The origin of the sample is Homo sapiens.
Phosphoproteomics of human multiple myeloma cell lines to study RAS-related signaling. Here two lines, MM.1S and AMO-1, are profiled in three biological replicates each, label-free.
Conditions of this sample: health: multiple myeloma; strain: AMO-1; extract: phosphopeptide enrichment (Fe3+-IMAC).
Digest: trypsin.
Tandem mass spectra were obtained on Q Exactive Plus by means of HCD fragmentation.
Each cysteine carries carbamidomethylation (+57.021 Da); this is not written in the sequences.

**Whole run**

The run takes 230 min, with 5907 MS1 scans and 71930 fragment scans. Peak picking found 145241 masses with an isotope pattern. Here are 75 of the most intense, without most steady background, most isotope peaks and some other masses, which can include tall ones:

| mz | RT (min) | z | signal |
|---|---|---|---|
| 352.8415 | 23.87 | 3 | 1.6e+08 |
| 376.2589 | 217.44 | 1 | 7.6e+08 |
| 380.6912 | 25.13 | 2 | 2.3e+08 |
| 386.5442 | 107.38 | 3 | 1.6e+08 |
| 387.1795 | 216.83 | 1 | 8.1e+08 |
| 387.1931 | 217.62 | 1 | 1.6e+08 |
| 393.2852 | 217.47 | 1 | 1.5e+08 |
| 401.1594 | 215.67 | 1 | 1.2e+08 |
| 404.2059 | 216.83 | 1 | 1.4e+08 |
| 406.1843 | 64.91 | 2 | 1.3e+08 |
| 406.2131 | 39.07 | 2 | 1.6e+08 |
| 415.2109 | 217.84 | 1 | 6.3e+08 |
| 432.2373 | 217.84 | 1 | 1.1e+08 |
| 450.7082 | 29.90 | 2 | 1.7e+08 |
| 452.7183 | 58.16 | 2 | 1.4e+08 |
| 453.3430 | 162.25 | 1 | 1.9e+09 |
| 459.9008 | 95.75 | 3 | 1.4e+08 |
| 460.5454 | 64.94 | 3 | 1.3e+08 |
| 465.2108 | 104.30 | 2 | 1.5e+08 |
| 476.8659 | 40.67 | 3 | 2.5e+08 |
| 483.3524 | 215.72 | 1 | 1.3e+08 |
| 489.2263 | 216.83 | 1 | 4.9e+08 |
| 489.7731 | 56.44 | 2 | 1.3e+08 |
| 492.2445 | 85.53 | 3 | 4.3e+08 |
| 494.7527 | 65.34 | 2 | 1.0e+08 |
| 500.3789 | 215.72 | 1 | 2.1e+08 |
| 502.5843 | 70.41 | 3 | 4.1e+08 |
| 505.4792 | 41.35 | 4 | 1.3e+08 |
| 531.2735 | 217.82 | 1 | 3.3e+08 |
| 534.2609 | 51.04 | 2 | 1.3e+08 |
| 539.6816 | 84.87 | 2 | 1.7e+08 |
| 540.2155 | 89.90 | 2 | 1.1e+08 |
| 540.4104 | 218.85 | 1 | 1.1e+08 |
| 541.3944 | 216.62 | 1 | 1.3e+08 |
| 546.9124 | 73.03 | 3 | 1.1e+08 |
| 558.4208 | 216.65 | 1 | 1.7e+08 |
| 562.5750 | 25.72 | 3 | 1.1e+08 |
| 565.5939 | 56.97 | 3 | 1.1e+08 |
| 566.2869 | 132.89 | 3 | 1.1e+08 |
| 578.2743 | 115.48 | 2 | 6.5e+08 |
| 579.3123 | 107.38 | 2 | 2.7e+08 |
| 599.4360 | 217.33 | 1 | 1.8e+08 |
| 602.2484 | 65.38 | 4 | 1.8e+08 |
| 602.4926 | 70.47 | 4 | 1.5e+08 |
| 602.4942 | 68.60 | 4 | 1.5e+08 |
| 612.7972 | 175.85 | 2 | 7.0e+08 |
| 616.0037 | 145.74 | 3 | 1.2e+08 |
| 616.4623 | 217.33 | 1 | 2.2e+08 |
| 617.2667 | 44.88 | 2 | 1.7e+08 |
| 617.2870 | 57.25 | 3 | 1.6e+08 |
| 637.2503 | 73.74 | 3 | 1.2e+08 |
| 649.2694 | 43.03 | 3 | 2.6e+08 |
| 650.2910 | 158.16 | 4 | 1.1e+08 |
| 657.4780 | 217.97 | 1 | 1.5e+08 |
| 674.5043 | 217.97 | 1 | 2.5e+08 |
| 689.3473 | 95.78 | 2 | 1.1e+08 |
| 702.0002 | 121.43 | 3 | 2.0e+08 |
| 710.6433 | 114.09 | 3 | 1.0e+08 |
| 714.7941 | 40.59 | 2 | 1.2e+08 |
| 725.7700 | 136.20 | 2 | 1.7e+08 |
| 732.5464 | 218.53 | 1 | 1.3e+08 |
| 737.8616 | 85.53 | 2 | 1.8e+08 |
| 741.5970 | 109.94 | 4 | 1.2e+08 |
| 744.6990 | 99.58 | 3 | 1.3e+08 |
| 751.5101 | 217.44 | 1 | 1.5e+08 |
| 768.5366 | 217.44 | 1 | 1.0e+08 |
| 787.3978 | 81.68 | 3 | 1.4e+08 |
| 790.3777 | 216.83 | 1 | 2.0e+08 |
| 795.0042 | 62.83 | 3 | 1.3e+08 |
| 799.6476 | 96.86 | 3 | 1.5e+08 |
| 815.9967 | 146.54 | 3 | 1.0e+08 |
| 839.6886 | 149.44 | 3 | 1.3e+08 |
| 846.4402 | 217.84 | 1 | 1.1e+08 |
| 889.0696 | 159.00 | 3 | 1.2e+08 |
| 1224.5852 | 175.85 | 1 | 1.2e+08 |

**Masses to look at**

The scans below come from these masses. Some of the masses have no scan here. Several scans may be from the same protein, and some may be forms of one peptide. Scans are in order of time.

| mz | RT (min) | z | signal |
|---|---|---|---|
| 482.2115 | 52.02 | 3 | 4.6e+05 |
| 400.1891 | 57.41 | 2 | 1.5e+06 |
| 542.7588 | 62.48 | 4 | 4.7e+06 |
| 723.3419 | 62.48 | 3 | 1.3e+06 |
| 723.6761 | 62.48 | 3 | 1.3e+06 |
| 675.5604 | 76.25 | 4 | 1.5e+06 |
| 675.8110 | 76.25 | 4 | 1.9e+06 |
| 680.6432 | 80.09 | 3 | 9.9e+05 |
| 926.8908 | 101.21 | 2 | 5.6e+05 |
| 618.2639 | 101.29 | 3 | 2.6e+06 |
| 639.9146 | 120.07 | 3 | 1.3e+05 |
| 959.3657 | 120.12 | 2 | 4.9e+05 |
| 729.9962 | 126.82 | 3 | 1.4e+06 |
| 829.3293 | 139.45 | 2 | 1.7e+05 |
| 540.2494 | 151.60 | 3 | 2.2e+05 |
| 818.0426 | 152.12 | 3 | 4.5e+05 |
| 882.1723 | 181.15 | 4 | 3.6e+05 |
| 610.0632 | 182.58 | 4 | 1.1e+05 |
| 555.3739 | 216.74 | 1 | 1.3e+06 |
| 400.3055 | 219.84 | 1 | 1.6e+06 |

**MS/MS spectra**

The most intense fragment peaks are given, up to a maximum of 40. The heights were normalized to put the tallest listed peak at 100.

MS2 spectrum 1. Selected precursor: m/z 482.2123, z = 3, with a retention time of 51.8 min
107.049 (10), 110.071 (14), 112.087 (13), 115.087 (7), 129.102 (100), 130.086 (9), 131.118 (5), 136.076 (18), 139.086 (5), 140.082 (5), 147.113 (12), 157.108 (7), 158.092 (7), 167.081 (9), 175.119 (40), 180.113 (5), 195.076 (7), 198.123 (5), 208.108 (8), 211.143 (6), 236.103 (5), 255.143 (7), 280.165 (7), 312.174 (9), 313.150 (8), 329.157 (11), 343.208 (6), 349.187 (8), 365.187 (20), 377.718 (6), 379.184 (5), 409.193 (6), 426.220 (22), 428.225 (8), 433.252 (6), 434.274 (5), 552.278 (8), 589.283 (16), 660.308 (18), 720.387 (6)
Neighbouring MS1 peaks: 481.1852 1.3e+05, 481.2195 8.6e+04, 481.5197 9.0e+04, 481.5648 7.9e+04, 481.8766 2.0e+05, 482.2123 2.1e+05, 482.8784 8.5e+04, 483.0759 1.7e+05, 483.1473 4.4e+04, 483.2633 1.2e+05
Top hit: GDRVYS[Phospho]PYNHR as its M+1 isotope
How sure: almost certain
Not ruled out: none
Annotation: imm(H) = 110.07, imm(R-NH3) = 112.09, imm(Y) = 136.08, y1-H2O = 157.11, y1-NH3 = 158.09, y1 = 175.12, y2 = 312.17, b3 = 329.16, b7-H3PO4^2+ = 379.18, y3-NH3 = 409.19, y3 = 426.22, b4 = 428.23, y4 = 589.28, b6-H3PO4 = 660.31

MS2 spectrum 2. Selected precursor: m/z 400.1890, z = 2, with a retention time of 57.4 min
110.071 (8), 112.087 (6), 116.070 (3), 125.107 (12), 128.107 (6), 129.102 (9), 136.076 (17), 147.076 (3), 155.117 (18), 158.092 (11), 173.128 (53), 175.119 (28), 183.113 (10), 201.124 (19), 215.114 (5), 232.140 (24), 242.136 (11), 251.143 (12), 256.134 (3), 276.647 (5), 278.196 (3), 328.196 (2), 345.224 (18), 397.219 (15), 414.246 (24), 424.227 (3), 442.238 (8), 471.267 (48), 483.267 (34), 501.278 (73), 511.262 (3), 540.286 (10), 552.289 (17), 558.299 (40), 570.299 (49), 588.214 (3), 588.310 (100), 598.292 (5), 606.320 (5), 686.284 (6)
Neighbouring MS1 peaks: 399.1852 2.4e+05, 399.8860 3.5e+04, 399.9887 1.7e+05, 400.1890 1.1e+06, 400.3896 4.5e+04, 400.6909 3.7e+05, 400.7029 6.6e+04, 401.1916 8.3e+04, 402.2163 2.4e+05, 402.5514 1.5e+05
Top hit: LSSS[Phospho]LGR
How sure: more likely than not
Not ruled out: LSS[Phospho]SLGR - less likely; ISSS[Phospho]LGR - less likely
Annotation under the best match: imm(R-NH3) = 112.09, y1-NH3 = 158.09, a2 = 173.13, y1 = 175.12, b2-H2O = 183.11, b2 = 201.12, y2-NH3 = 215.11, y2 = 232.14, y5-H3PO4^2+ = 251.14, y3-NH3 = 328.20, y3 = 345.22, y4-H3PO4 = 414.25, y5-H3PO4 = 501.28, y6-H3PO4 = 588.31, y6 = 686.28

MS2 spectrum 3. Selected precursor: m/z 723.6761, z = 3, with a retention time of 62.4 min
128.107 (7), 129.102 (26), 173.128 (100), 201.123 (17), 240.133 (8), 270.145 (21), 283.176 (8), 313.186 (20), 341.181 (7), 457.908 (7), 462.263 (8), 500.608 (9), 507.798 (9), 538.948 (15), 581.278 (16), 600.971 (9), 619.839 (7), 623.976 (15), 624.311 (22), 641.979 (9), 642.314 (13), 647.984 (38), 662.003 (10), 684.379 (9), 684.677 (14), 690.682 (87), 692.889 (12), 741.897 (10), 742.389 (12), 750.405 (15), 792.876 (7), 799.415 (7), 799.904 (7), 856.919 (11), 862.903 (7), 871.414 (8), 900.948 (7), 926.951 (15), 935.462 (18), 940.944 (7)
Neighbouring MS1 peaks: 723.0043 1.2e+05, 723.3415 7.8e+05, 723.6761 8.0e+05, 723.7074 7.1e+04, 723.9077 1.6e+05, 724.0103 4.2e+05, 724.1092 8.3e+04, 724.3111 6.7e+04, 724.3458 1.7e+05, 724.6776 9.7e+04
Top hit: SIS[Phospho]ADDDLQESSRRPQRK as its M+1 isotope
How sure: highly likely
Not ruled out: none
Annotation: y1-H2O = 129.10, a2 = 173.13, b2 = 201.12, b3-H3PO4 = 270.15, b4-H3PO4 = 341.18, y8^2+ = 507.80, y15^3+ = 600.97, y11-NH3^2+ = 684.38, parent-H3PO4^3+ = 690.68, y11^2+ = 692.89, y12-NH3^2+ = 741.90, y12^2+ = 750.41, y14-NH3^2+ = 856.92, y15^2+ = 900.95, y16-H3PO4^2+ = 935.46

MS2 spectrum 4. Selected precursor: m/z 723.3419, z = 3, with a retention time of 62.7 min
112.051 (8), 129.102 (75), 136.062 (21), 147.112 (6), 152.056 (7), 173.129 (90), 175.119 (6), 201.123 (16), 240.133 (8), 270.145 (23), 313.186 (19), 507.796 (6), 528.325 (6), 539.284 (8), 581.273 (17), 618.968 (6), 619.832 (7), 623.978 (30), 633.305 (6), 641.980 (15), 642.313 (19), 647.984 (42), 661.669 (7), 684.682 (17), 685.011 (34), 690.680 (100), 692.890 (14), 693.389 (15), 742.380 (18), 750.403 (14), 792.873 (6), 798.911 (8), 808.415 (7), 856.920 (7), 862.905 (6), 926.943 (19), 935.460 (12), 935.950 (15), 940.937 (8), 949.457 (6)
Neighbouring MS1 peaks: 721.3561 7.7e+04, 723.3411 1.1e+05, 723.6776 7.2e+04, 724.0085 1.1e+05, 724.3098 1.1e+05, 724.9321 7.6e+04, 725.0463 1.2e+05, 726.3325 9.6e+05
Top hit: SIS[Phospho]ADDDLQESSRRPQRK
How sure: highly likely
Not ruled out: none
Annotation: y1-H2O = 129.10, y1 = 147.11, a2 = 173.13, b2 = 201.12, b3-H3PO4 = 270.15, y8^2+ = 507.80, y4 = 528.33, parent-H3PO4^3+ = 690.68, y11^2+ = 692.89, y11^2+ isotope = 693.39, y12^2+ = 750.40, y13-H2O^2+ = 798.91, y14-NH3^2+ = 856.92, y16-H3PO4^2+ = 935.46

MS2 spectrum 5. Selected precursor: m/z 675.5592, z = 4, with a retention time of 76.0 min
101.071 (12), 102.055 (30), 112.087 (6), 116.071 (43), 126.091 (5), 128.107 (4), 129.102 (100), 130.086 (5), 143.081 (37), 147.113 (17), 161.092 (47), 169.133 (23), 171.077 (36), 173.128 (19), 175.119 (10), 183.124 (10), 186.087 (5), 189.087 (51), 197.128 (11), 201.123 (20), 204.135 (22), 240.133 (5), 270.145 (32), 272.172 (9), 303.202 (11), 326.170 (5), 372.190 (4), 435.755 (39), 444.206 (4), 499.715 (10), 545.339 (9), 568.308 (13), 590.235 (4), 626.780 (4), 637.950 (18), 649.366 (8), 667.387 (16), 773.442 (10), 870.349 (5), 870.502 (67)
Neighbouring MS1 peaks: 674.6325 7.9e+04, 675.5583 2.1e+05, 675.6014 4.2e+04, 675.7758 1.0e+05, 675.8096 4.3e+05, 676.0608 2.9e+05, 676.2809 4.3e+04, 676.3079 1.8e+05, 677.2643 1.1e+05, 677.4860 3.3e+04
Top hit: STVTGERQSGDGQES[Phospho]TEPVENKVGK
How sure: about even
Not ruled out: STVTGERQS[Phospho]GDGQESTEPVENKVGK - less likely; STVTGERQSGDGQEST[Phospho]EPVENKVGK - less likely; STVT[Phospho]GERQSGDGQESTEPVENKVGK - less likely
Same sequence; the site is what is uncertain.
Annotation under the best match: imm(Q) = 101.07, imm(E) = 102.06, imm(R-NH3) = 112.09, y1-H2O = 129.10, y1-NH3 = 130.09, y1 = 147.11, a2 = 161.09, PV-CO internal = 169.13, b2-H2O = 171.08, TV-CO internal = 173.13, GQ internal = 186.09, b2 = 189.09, PV internal = 197.13, TV internal = 201.12, y2 = 204.14, b3-H2O = 270.15, y3 = 303.20, EPV internal = 326.17, y8^2+ = 435.76, y5 = 545.34, PVENK internal = 568.31, y8 = 870.50

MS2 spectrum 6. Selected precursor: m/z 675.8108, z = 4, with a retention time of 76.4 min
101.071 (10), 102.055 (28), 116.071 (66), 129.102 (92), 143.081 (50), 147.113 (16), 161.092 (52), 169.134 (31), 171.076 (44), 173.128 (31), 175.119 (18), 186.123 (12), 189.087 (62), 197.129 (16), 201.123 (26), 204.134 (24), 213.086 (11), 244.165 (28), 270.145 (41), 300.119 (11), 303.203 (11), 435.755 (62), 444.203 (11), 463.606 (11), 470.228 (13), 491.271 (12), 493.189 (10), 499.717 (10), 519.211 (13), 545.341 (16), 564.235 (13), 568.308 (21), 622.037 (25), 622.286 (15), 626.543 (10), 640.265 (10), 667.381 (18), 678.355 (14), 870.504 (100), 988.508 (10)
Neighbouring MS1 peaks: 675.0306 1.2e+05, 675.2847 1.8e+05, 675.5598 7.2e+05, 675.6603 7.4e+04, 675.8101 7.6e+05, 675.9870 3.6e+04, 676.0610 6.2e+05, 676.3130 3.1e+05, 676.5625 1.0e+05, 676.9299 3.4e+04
Top hit: STVTGERQSGDGQES[Phospho]TEPVENKVGK as its M+1 isotope
How sure: about even
Not ruled out: STVTGERQS[Phospho]GDGQESTEPVENKVGK as its M+1 isotope - less likely; STVTGERQSGDGQEST[Phospho]EPVENKVGK as its M+1 isotope - less likely
Same sequence; the site is what is uncertain.
Annotation under the best match: imm(Q) = 101.07, imm(E) = 102.06, y1-H2O = 129.10, y1 = 147.11, a2 = 161.09, PV-CO internal = 169.13, b2-H2O = 171.08, TV-CO internal = 173.13, y2-H2O = 186.12, b2 = 189.09, PV internal = 197.13, TV internal = 201.12, y2 = 204.13, b3-H2O = 270.15, y3 = 303.20, y8^2+ = 435.76, y9-H2O^2+ = 491.27, y5 = 545.34, PVENK internal = 568.31, PVENKV internal = 667.38, y8 = 870.50

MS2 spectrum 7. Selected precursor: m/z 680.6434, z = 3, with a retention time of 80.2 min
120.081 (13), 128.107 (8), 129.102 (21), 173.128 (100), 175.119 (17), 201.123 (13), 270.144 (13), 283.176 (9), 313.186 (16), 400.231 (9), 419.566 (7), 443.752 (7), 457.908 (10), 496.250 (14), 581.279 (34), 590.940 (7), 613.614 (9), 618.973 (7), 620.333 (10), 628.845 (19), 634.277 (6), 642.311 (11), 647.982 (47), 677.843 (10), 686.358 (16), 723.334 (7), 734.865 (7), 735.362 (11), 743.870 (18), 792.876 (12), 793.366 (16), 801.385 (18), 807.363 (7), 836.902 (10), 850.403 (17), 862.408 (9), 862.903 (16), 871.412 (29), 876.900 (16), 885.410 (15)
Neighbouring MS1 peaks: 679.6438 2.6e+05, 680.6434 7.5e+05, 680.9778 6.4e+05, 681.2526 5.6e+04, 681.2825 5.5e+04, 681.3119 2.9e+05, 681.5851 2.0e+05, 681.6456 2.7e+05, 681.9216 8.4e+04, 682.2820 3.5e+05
Relative to scan 4, the neutral mass is about 128.10 Da lighter. Shared peaks include that scan's b2. Moved by the same mass, divided by the ion's charge: that scan's y4 to 400.23 (y3 here), y8^2+ to 443.75 (y7^2+ here), y11^2+ to 628.85 (y10^2+ here), y12^2+ to 686.36 (y11^2+ here).
Top hit: SIS[Phospho]ADDDLQESSRRPQR
How sure: almost certain
Not ruled out: none
Annotation: a2 = 173.13, y1 = 175.12, b2 = 201.12, b3-H3PO4 = 270.14, y3 = 400.23, y7^2+ = 443.75, y10-NH3^2+ = 620.33, y10^2+ = 628.85, parent-H3PO4^3+ = 647.98, y11-NH3^2+ = 677.84, y11^2+ = 686.36, y12-H2O^2+ = 734.87, y12-NH3^2+ = 735.36, y12^2+ = 743.87, y13-NH3^2+ = 792.88, y13^2+ = 801.39, y14^2+ = 836.90, y15-H3PO4^2+ = 871.41

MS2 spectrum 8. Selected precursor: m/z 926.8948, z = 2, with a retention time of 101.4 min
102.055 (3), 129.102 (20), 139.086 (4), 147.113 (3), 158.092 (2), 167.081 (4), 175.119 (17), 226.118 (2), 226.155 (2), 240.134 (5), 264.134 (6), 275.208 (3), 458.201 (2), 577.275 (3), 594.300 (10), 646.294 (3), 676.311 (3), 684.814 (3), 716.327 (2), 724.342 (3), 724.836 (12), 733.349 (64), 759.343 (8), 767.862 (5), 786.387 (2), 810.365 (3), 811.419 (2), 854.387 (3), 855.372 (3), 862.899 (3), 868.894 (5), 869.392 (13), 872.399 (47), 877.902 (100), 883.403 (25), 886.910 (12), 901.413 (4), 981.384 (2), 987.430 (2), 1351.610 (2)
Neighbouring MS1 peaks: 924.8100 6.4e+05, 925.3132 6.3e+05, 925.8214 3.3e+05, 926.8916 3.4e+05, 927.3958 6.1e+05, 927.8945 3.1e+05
Top hit: YGS[Phospho]PPQRDPNWNGER
How sure: highly likely
Not ruled out: none
Annotation: imm(E) = 102.06, y1-NH3 = 158.09, y1 = 175.12, PQ internal = 226.12, y4-NH3 = 458.20, PPQRD internal = 594.30, y11-NH3^2+ = 676.31, y11^2+ = 684.81, y12-H2O^2+ = 724.34, y12-NH3^2+ = 724.84, y12^2+ = 733.35, y13-H3PO4^2+ = 767.86, y7-H2O = 854.39, y7-NH3 = 855.37, y7 = 872.40, parent-H3PO4^2+ = 877.90, b8-H3PO4 = 883.40, b8 = 981.38, y8 = 987.43, y11-NH3 = 1351.61

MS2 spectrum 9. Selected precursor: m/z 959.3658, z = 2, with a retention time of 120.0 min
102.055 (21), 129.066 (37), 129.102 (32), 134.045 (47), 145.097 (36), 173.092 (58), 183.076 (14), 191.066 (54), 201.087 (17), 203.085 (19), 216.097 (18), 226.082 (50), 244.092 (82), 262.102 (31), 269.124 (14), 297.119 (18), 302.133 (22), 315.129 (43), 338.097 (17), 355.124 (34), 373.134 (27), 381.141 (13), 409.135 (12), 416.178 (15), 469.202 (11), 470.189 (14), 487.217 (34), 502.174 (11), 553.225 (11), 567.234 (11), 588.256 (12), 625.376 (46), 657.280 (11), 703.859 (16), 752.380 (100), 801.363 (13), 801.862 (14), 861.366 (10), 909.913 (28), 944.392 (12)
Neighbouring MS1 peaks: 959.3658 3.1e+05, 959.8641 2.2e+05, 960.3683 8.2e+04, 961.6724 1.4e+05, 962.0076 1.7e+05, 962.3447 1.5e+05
Top hit: TAENATSGET[Phospho]LEENEAGD
How sure: highly likely
Not ruled out: TAENATS[Phospho]GETLEENEAGD - less likely
Same sequence; the site is what is uncertain.
Annotation under the best match: imm(E) = 102.06, AG internal = 129.07, y1 = 134.05, a2 = 145.10, b2 = 173.09, AE-H2O internal = 183.08, y2 = 191.07, AE internal = 201.09, y3-H2O = 244.09, y3 = 262.10, AEN-H2O internal = 297.12, b3 = 302.13, AEN internal = 315.13, y4-H2O = 373.13, b4 = 416.18, b5-H2O = 469.20, b5-NH3 = 470.19, b5 = 487.22, EENE internal = 502.17, b6 = 588.26, b7-H2O = 657.28, b9 = 861.37, b10-H3PO4 = 944.39

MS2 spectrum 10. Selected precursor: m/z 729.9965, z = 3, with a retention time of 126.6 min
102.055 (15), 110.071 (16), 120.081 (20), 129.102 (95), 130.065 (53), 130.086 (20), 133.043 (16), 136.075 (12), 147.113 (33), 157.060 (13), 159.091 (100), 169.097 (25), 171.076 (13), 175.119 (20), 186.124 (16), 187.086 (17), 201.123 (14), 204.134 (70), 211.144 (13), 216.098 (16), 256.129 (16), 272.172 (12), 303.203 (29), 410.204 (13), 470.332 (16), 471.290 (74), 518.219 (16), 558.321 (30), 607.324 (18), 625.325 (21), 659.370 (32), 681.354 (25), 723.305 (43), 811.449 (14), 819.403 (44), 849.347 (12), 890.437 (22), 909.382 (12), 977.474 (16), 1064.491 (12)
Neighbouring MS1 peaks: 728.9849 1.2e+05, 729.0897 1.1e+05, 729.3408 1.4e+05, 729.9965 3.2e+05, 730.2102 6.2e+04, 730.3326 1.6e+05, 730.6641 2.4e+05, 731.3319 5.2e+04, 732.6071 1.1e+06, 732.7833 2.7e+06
Top hit: KSSS[Phospho]GPVWSGASSACTSPAVGK
How sure: about even
Not ruled out: KSS[Phospho]SGPVWSGASSACTSPAVGK - less likely; KS[Phospho]SSGPVWSGASSACTSPAVGK - less likely
Same sequence; the site is what is uncertain.
Annotation under the best match: y1-H2O = 129.10, y1-NH3 = 130.09, imm(C(cam)) = 133.04, y1 = 147.11, imm(W) = 159.09, PA internal = 169.10, y2-H2O = 186.12, y2 = 204.13, SGA internal = 216.10, SPA internal = 256.13, y3 = 303.20, y8^2+ = 410.20, y5 = 471.29, b10-H2O^2+ = 518.22, y6 = 558.32, b7-H3PO4 = 625.33, y7 = 659.37, b7 = 723.31, y8 = 819.40, y9 = 890.44, b8 = 909.38, y10 = 977.47, y11 = 1064.49

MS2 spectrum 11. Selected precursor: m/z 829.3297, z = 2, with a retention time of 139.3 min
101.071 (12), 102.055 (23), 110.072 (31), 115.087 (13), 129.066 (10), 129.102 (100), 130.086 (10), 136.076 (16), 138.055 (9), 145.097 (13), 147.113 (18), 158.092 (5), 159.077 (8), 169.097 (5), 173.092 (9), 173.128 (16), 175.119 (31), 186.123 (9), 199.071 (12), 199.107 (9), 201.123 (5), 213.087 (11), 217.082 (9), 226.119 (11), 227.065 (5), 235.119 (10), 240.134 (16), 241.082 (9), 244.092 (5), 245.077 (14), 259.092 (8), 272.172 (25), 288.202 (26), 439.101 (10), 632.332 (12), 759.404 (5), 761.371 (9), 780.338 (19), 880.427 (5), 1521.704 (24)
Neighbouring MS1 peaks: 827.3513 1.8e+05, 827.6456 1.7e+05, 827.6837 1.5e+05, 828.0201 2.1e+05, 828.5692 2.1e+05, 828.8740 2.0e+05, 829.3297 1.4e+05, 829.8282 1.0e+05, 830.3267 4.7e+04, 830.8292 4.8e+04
Top hit: ESES[Phospho]EEAEAGAAELR
How sure: about even
Not ruled out: none
Annotation: a1 = 102.06, y1-NH3 = 158.09, y1 = 175.12, b2-H2O = 199.07, b2 = 217.08, y2 = 288.20, parent-H3PO4^2+ = 780.34

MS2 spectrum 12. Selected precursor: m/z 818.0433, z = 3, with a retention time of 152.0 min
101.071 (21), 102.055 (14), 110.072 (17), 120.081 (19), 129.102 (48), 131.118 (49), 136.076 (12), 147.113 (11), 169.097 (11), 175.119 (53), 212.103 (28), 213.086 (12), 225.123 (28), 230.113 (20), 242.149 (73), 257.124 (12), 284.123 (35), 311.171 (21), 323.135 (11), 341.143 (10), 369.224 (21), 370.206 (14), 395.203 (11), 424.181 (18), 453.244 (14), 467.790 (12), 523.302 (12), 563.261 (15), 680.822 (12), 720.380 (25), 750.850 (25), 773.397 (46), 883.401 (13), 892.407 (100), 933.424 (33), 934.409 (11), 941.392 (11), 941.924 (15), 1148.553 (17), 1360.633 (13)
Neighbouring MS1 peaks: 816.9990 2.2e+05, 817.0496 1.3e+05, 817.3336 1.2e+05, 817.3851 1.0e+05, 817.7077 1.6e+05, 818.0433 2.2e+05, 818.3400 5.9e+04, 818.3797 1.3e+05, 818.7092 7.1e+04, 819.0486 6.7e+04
Top hit: LQQTVPADAS[Phospho]PDSKCPICLDR as its M+1 isotope
How sure: highly likely
Not ruled out: none
Annotation: imm(Q) = 101.07, PA internal = 169.10, y1 = 175.12, QT-H2O internal = 212.10, PD internal = 213.09, b2-NH3 = 225.12, QT internal = 230.11, b2 = 242.15, QQ internal = 257.12, PAD internal = 284.12, b3 = 370.21, b4-H2O = 453.24, y4 = 563.26, y11^2+ = 680.82, y6 = 773.40, y16-H3PO4^2+ = 892.41, y7 = 933.42, y16^2+ = 941.39, y9 = 1148.55, y11 = 1360.63

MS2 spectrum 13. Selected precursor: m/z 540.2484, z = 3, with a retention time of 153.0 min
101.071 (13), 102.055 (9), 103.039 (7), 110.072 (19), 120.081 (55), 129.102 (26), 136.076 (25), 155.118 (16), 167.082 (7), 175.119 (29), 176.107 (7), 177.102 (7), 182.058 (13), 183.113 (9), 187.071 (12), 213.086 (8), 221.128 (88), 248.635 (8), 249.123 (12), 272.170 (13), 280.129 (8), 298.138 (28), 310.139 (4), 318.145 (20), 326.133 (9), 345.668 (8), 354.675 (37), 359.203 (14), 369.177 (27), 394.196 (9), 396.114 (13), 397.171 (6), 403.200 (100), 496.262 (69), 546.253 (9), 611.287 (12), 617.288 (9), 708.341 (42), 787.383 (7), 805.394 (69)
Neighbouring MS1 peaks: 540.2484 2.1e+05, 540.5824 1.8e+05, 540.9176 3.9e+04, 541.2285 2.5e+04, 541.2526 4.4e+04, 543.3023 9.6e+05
Top hit: TFS[Phospho]LDAVPPDHSPR
How sure: highly likely
Not ruled out: none
Annotation: imm(H) = 110.07, imm(F) = 120.08, y1 = 175.12, DA internal = 187.07, PD internal = 213.09, a2 = 221.13, y4^2+ = 248.64, b2 = 249.12, y2 = 272.17, PPD internal = 310.14, b3-H3PO4 = 318.15, y6-H2O^2+ = 345.67, y6^2+ = 354.68, y3 = 359.20, y7-H2O^2+ = 394.20, S[Phospho]LD internal = 396.11, y7^2+ = 403.20, y4 = 496.26, b5-H3PO4 = 546.25, y5 = 611.29, b6-H3PO4 = 617.29, y6 = 708.34, y7-H2O = 787.38, y7 = 805.39

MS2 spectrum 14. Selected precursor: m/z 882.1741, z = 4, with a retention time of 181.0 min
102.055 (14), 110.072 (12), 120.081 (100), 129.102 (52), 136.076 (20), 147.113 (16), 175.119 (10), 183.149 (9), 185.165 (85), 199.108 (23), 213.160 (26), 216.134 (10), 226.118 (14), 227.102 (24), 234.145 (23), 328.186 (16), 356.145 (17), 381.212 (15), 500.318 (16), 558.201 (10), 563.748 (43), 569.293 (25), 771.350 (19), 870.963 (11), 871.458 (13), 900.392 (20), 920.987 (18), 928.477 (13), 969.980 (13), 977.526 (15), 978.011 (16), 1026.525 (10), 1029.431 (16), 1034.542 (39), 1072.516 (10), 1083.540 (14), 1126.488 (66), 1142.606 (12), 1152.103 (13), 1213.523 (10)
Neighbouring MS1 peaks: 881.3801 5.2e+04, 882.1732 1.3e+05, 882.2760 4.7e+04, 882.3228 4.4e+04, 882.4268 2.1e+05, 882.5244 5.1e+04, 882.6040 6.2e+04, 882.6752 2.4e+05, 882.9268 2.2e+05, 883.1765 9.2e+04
Top hit: LVDVSPDRGS[Phospho]PPSRVPQALNFSPEESDSTFSK
How sure: about even
Not ruled out: LVDVS[Phospho]PDRGSPPSRVPQALNFSPEESDSTFSK - less likely; LVDVSPDRGSPPS[Phospho]RVPQALNFSPEESDSTFSK - less likely
Same sequence; the site is what is uncertain.
Annotation under the best match: imm(E) = 102.06, imm(F) = 120.08, y1-H2O = 129.10, y1 = 147.11, a2 = 185.17, PE-CO internal = 199.11, b2 = 213.16, y2-H2O = 216.13, PQ internal = 226.12, PE internal = 227.10, y2 = 234.15, b3 = 328.19, PEE internal = 356.15, y3 = 381.21, PEESD internal = 558.20, y10^2+ = 563.75, y5 = 569.29, y7 = 771.35, y8 = 900.39, b18-H3PO4^2+ = 920.99, b18^2+ = 969.98, b19-H3PO4^2+ = 977.53, b19^2+ = 1026.53, y9 = 1029.43, b20-H3PO4^2+ = 1034.54, b20^2+ = 1083.54, y10 = 1126.49, y11 = 1213.52

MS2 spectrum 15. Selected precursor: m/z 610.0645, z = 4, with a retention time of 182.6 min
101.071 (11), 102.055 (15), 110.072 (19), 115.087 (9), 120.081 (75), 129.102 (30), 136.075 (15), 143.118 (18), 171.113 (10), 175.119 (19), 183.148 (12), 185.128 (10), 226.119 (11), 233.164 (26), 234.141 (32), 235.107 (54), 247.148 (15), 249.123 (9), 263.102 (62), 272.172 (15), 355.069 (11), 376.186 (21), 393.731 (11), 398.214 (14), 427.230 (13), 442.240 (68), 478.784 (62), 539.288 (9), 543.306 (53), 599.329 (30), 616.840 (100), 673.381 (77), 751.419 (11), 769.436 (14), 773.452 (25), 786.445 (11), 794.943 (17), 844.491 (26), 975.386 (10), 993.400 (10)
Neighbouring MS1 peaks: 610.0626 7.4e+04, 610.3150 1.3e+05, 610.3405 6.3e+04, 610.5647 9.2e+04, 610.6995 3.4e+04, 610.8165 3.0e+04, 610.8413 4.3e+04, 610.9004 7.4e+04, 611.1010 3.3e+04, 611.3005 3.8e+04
Top hit: RTTT[Phospho]PPDSGVLFEGLGISTRPR
How sure: more likely than not
Not ruled out: RTT[Phospho]TPPDSGVLFEGLGISTRPR - less likely; RT[Phospho]TTPPDSGVLFEGLGISTRPR - less likely
Same sequence; the site is what is uncertain.
Annotation under the best match: imm(E) = 102.06, imm(F) = 120.08, GL-CO internal = 143.12, GL internal = 171.11, y1 = 175.12, y2 = 272.17, b7-H3PO4^2+ = 376.19, y7^2+ = 393.73, b4-H3PO4 = 442.24, y9^2+ = 478.78, b5-H3PO4 = 539.29, y10^2+ = 543.31, y5-NH3 = 599.33, y11^2+ = 616.84, y12^2+ = 673.38, y14^2+ = 751.42, y7-NH3 = 769.44, y15^2+ = 794.94, b9-H2O = 975.39, b9 = 993.40

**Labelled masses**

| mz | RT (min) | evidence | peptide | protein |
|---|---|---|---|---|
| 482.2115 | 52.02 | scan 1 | GDRVYS[Phospho]PYNHR as its M+1 isotope | TOPORS |
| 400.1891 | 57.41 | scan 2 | LSSS[Phospho]LGR (site uncertain) | RTKN (or a close relative) |
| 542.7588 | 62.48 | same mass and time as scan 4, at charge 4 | SIS[Phospho]ADDDLQESSRRPQRK | NELFE |
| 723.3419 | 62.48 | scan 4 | SIS[Phospho]ADDDLQESSRRPQRK | NELFE |
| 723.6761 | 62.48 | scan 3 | SIS[Phospho]ADDDLQESSRRPQRK as its M+1 isotope | NELFE |
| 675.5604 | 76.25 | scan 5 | STVTGERQSGDGQES[Phospho]TEPVENKVGK (site uncertain) | CASC3 |
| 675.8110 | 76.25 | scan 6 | STVTGERQSGDGQES[Phospho]TEPVENKVGK as its M+1 isotope (site uncertain) | CASC3 |
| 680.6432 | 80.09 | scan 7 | SIS[Phospho]ADDDLQESSRRPQR | NELFE |
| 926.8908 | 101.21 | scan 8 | YGS[Phospho]PPQRDPNWNGER | CASC3 |
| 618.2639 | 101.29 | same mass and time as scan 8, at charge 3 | YGS[Phospho]PPQRDPNWNGER | CASC3 |
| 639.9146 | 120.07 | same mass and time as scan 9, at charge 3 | TAENATSGET[Phospho]LEENEAGD (site uncertain) | PA2G4 |
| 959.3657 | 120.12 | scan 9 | TAENATSGET[Phospho]LEENEAGD (site uncertain) | PA2G4 |
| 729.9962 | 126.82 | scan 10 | KSSS[Phospho]GPVWSGASSACTSPAVGK (site uncertain) | GTSE1 |
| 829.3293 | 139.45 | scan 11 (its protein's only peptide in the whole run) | ESES[Phospho]EEAEAGAAELR (uncertain) | ZNF579, if the peptide is right (rests on one peptide) |
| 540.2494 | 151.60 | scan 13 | TFS[Phospho]LDAVPPDHSPR | RTKN |
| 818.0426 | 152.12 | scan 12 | LQQTVPADAS[Phospho]PDSKCPICLDR as its M+1 isotope | TOPORS |
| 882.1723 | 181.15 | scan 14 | LVDVSPDRGS[Phospho]PPSRVPQALNFSPEESDSTFSK (site uncertain) | GTSE1 |
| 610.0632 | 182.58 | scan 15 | RTTT[Phospho]PPDSGVLFEGLGISTRPR (site uncertain) | TOPORS |
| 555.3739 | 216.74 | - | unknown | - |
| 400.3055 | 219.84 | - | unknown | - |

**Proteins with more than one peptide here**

- Scans 1, 12 and 15: 3 peptides of E3 ubiquitin-protein ligase Topors (TOPORS, Q9NS56). These scans cover residues 89-109, 202-223 and 580-590 of its 1045 residues.
- Scans 2 and 13: 2 peptides of Rhotekin (RTKN, Q9BST9). These scans cover residues 217-223 and 518-531 of its 563 residues. 1 of the peptides could also come from a close relative.
- Scans 3, 4 and 7: 2 peptides of Negative elongation factor E (NELFE, P18615). These scans cover residues 113-130 of its 380 residues.
- Scans 5, 6 and 8: 2 peptides of Protein CASC3 (CASC3, O15234). These scans cover residues 140-164 and 263-277 of its 703 residues.
- Scans 10 and 14: 2 peptides of G2 and S phase-expressed protein 1 (GTSE1, Q9NYZ3). These scans cover residues 329-350 and 590-621 of its 739 residues.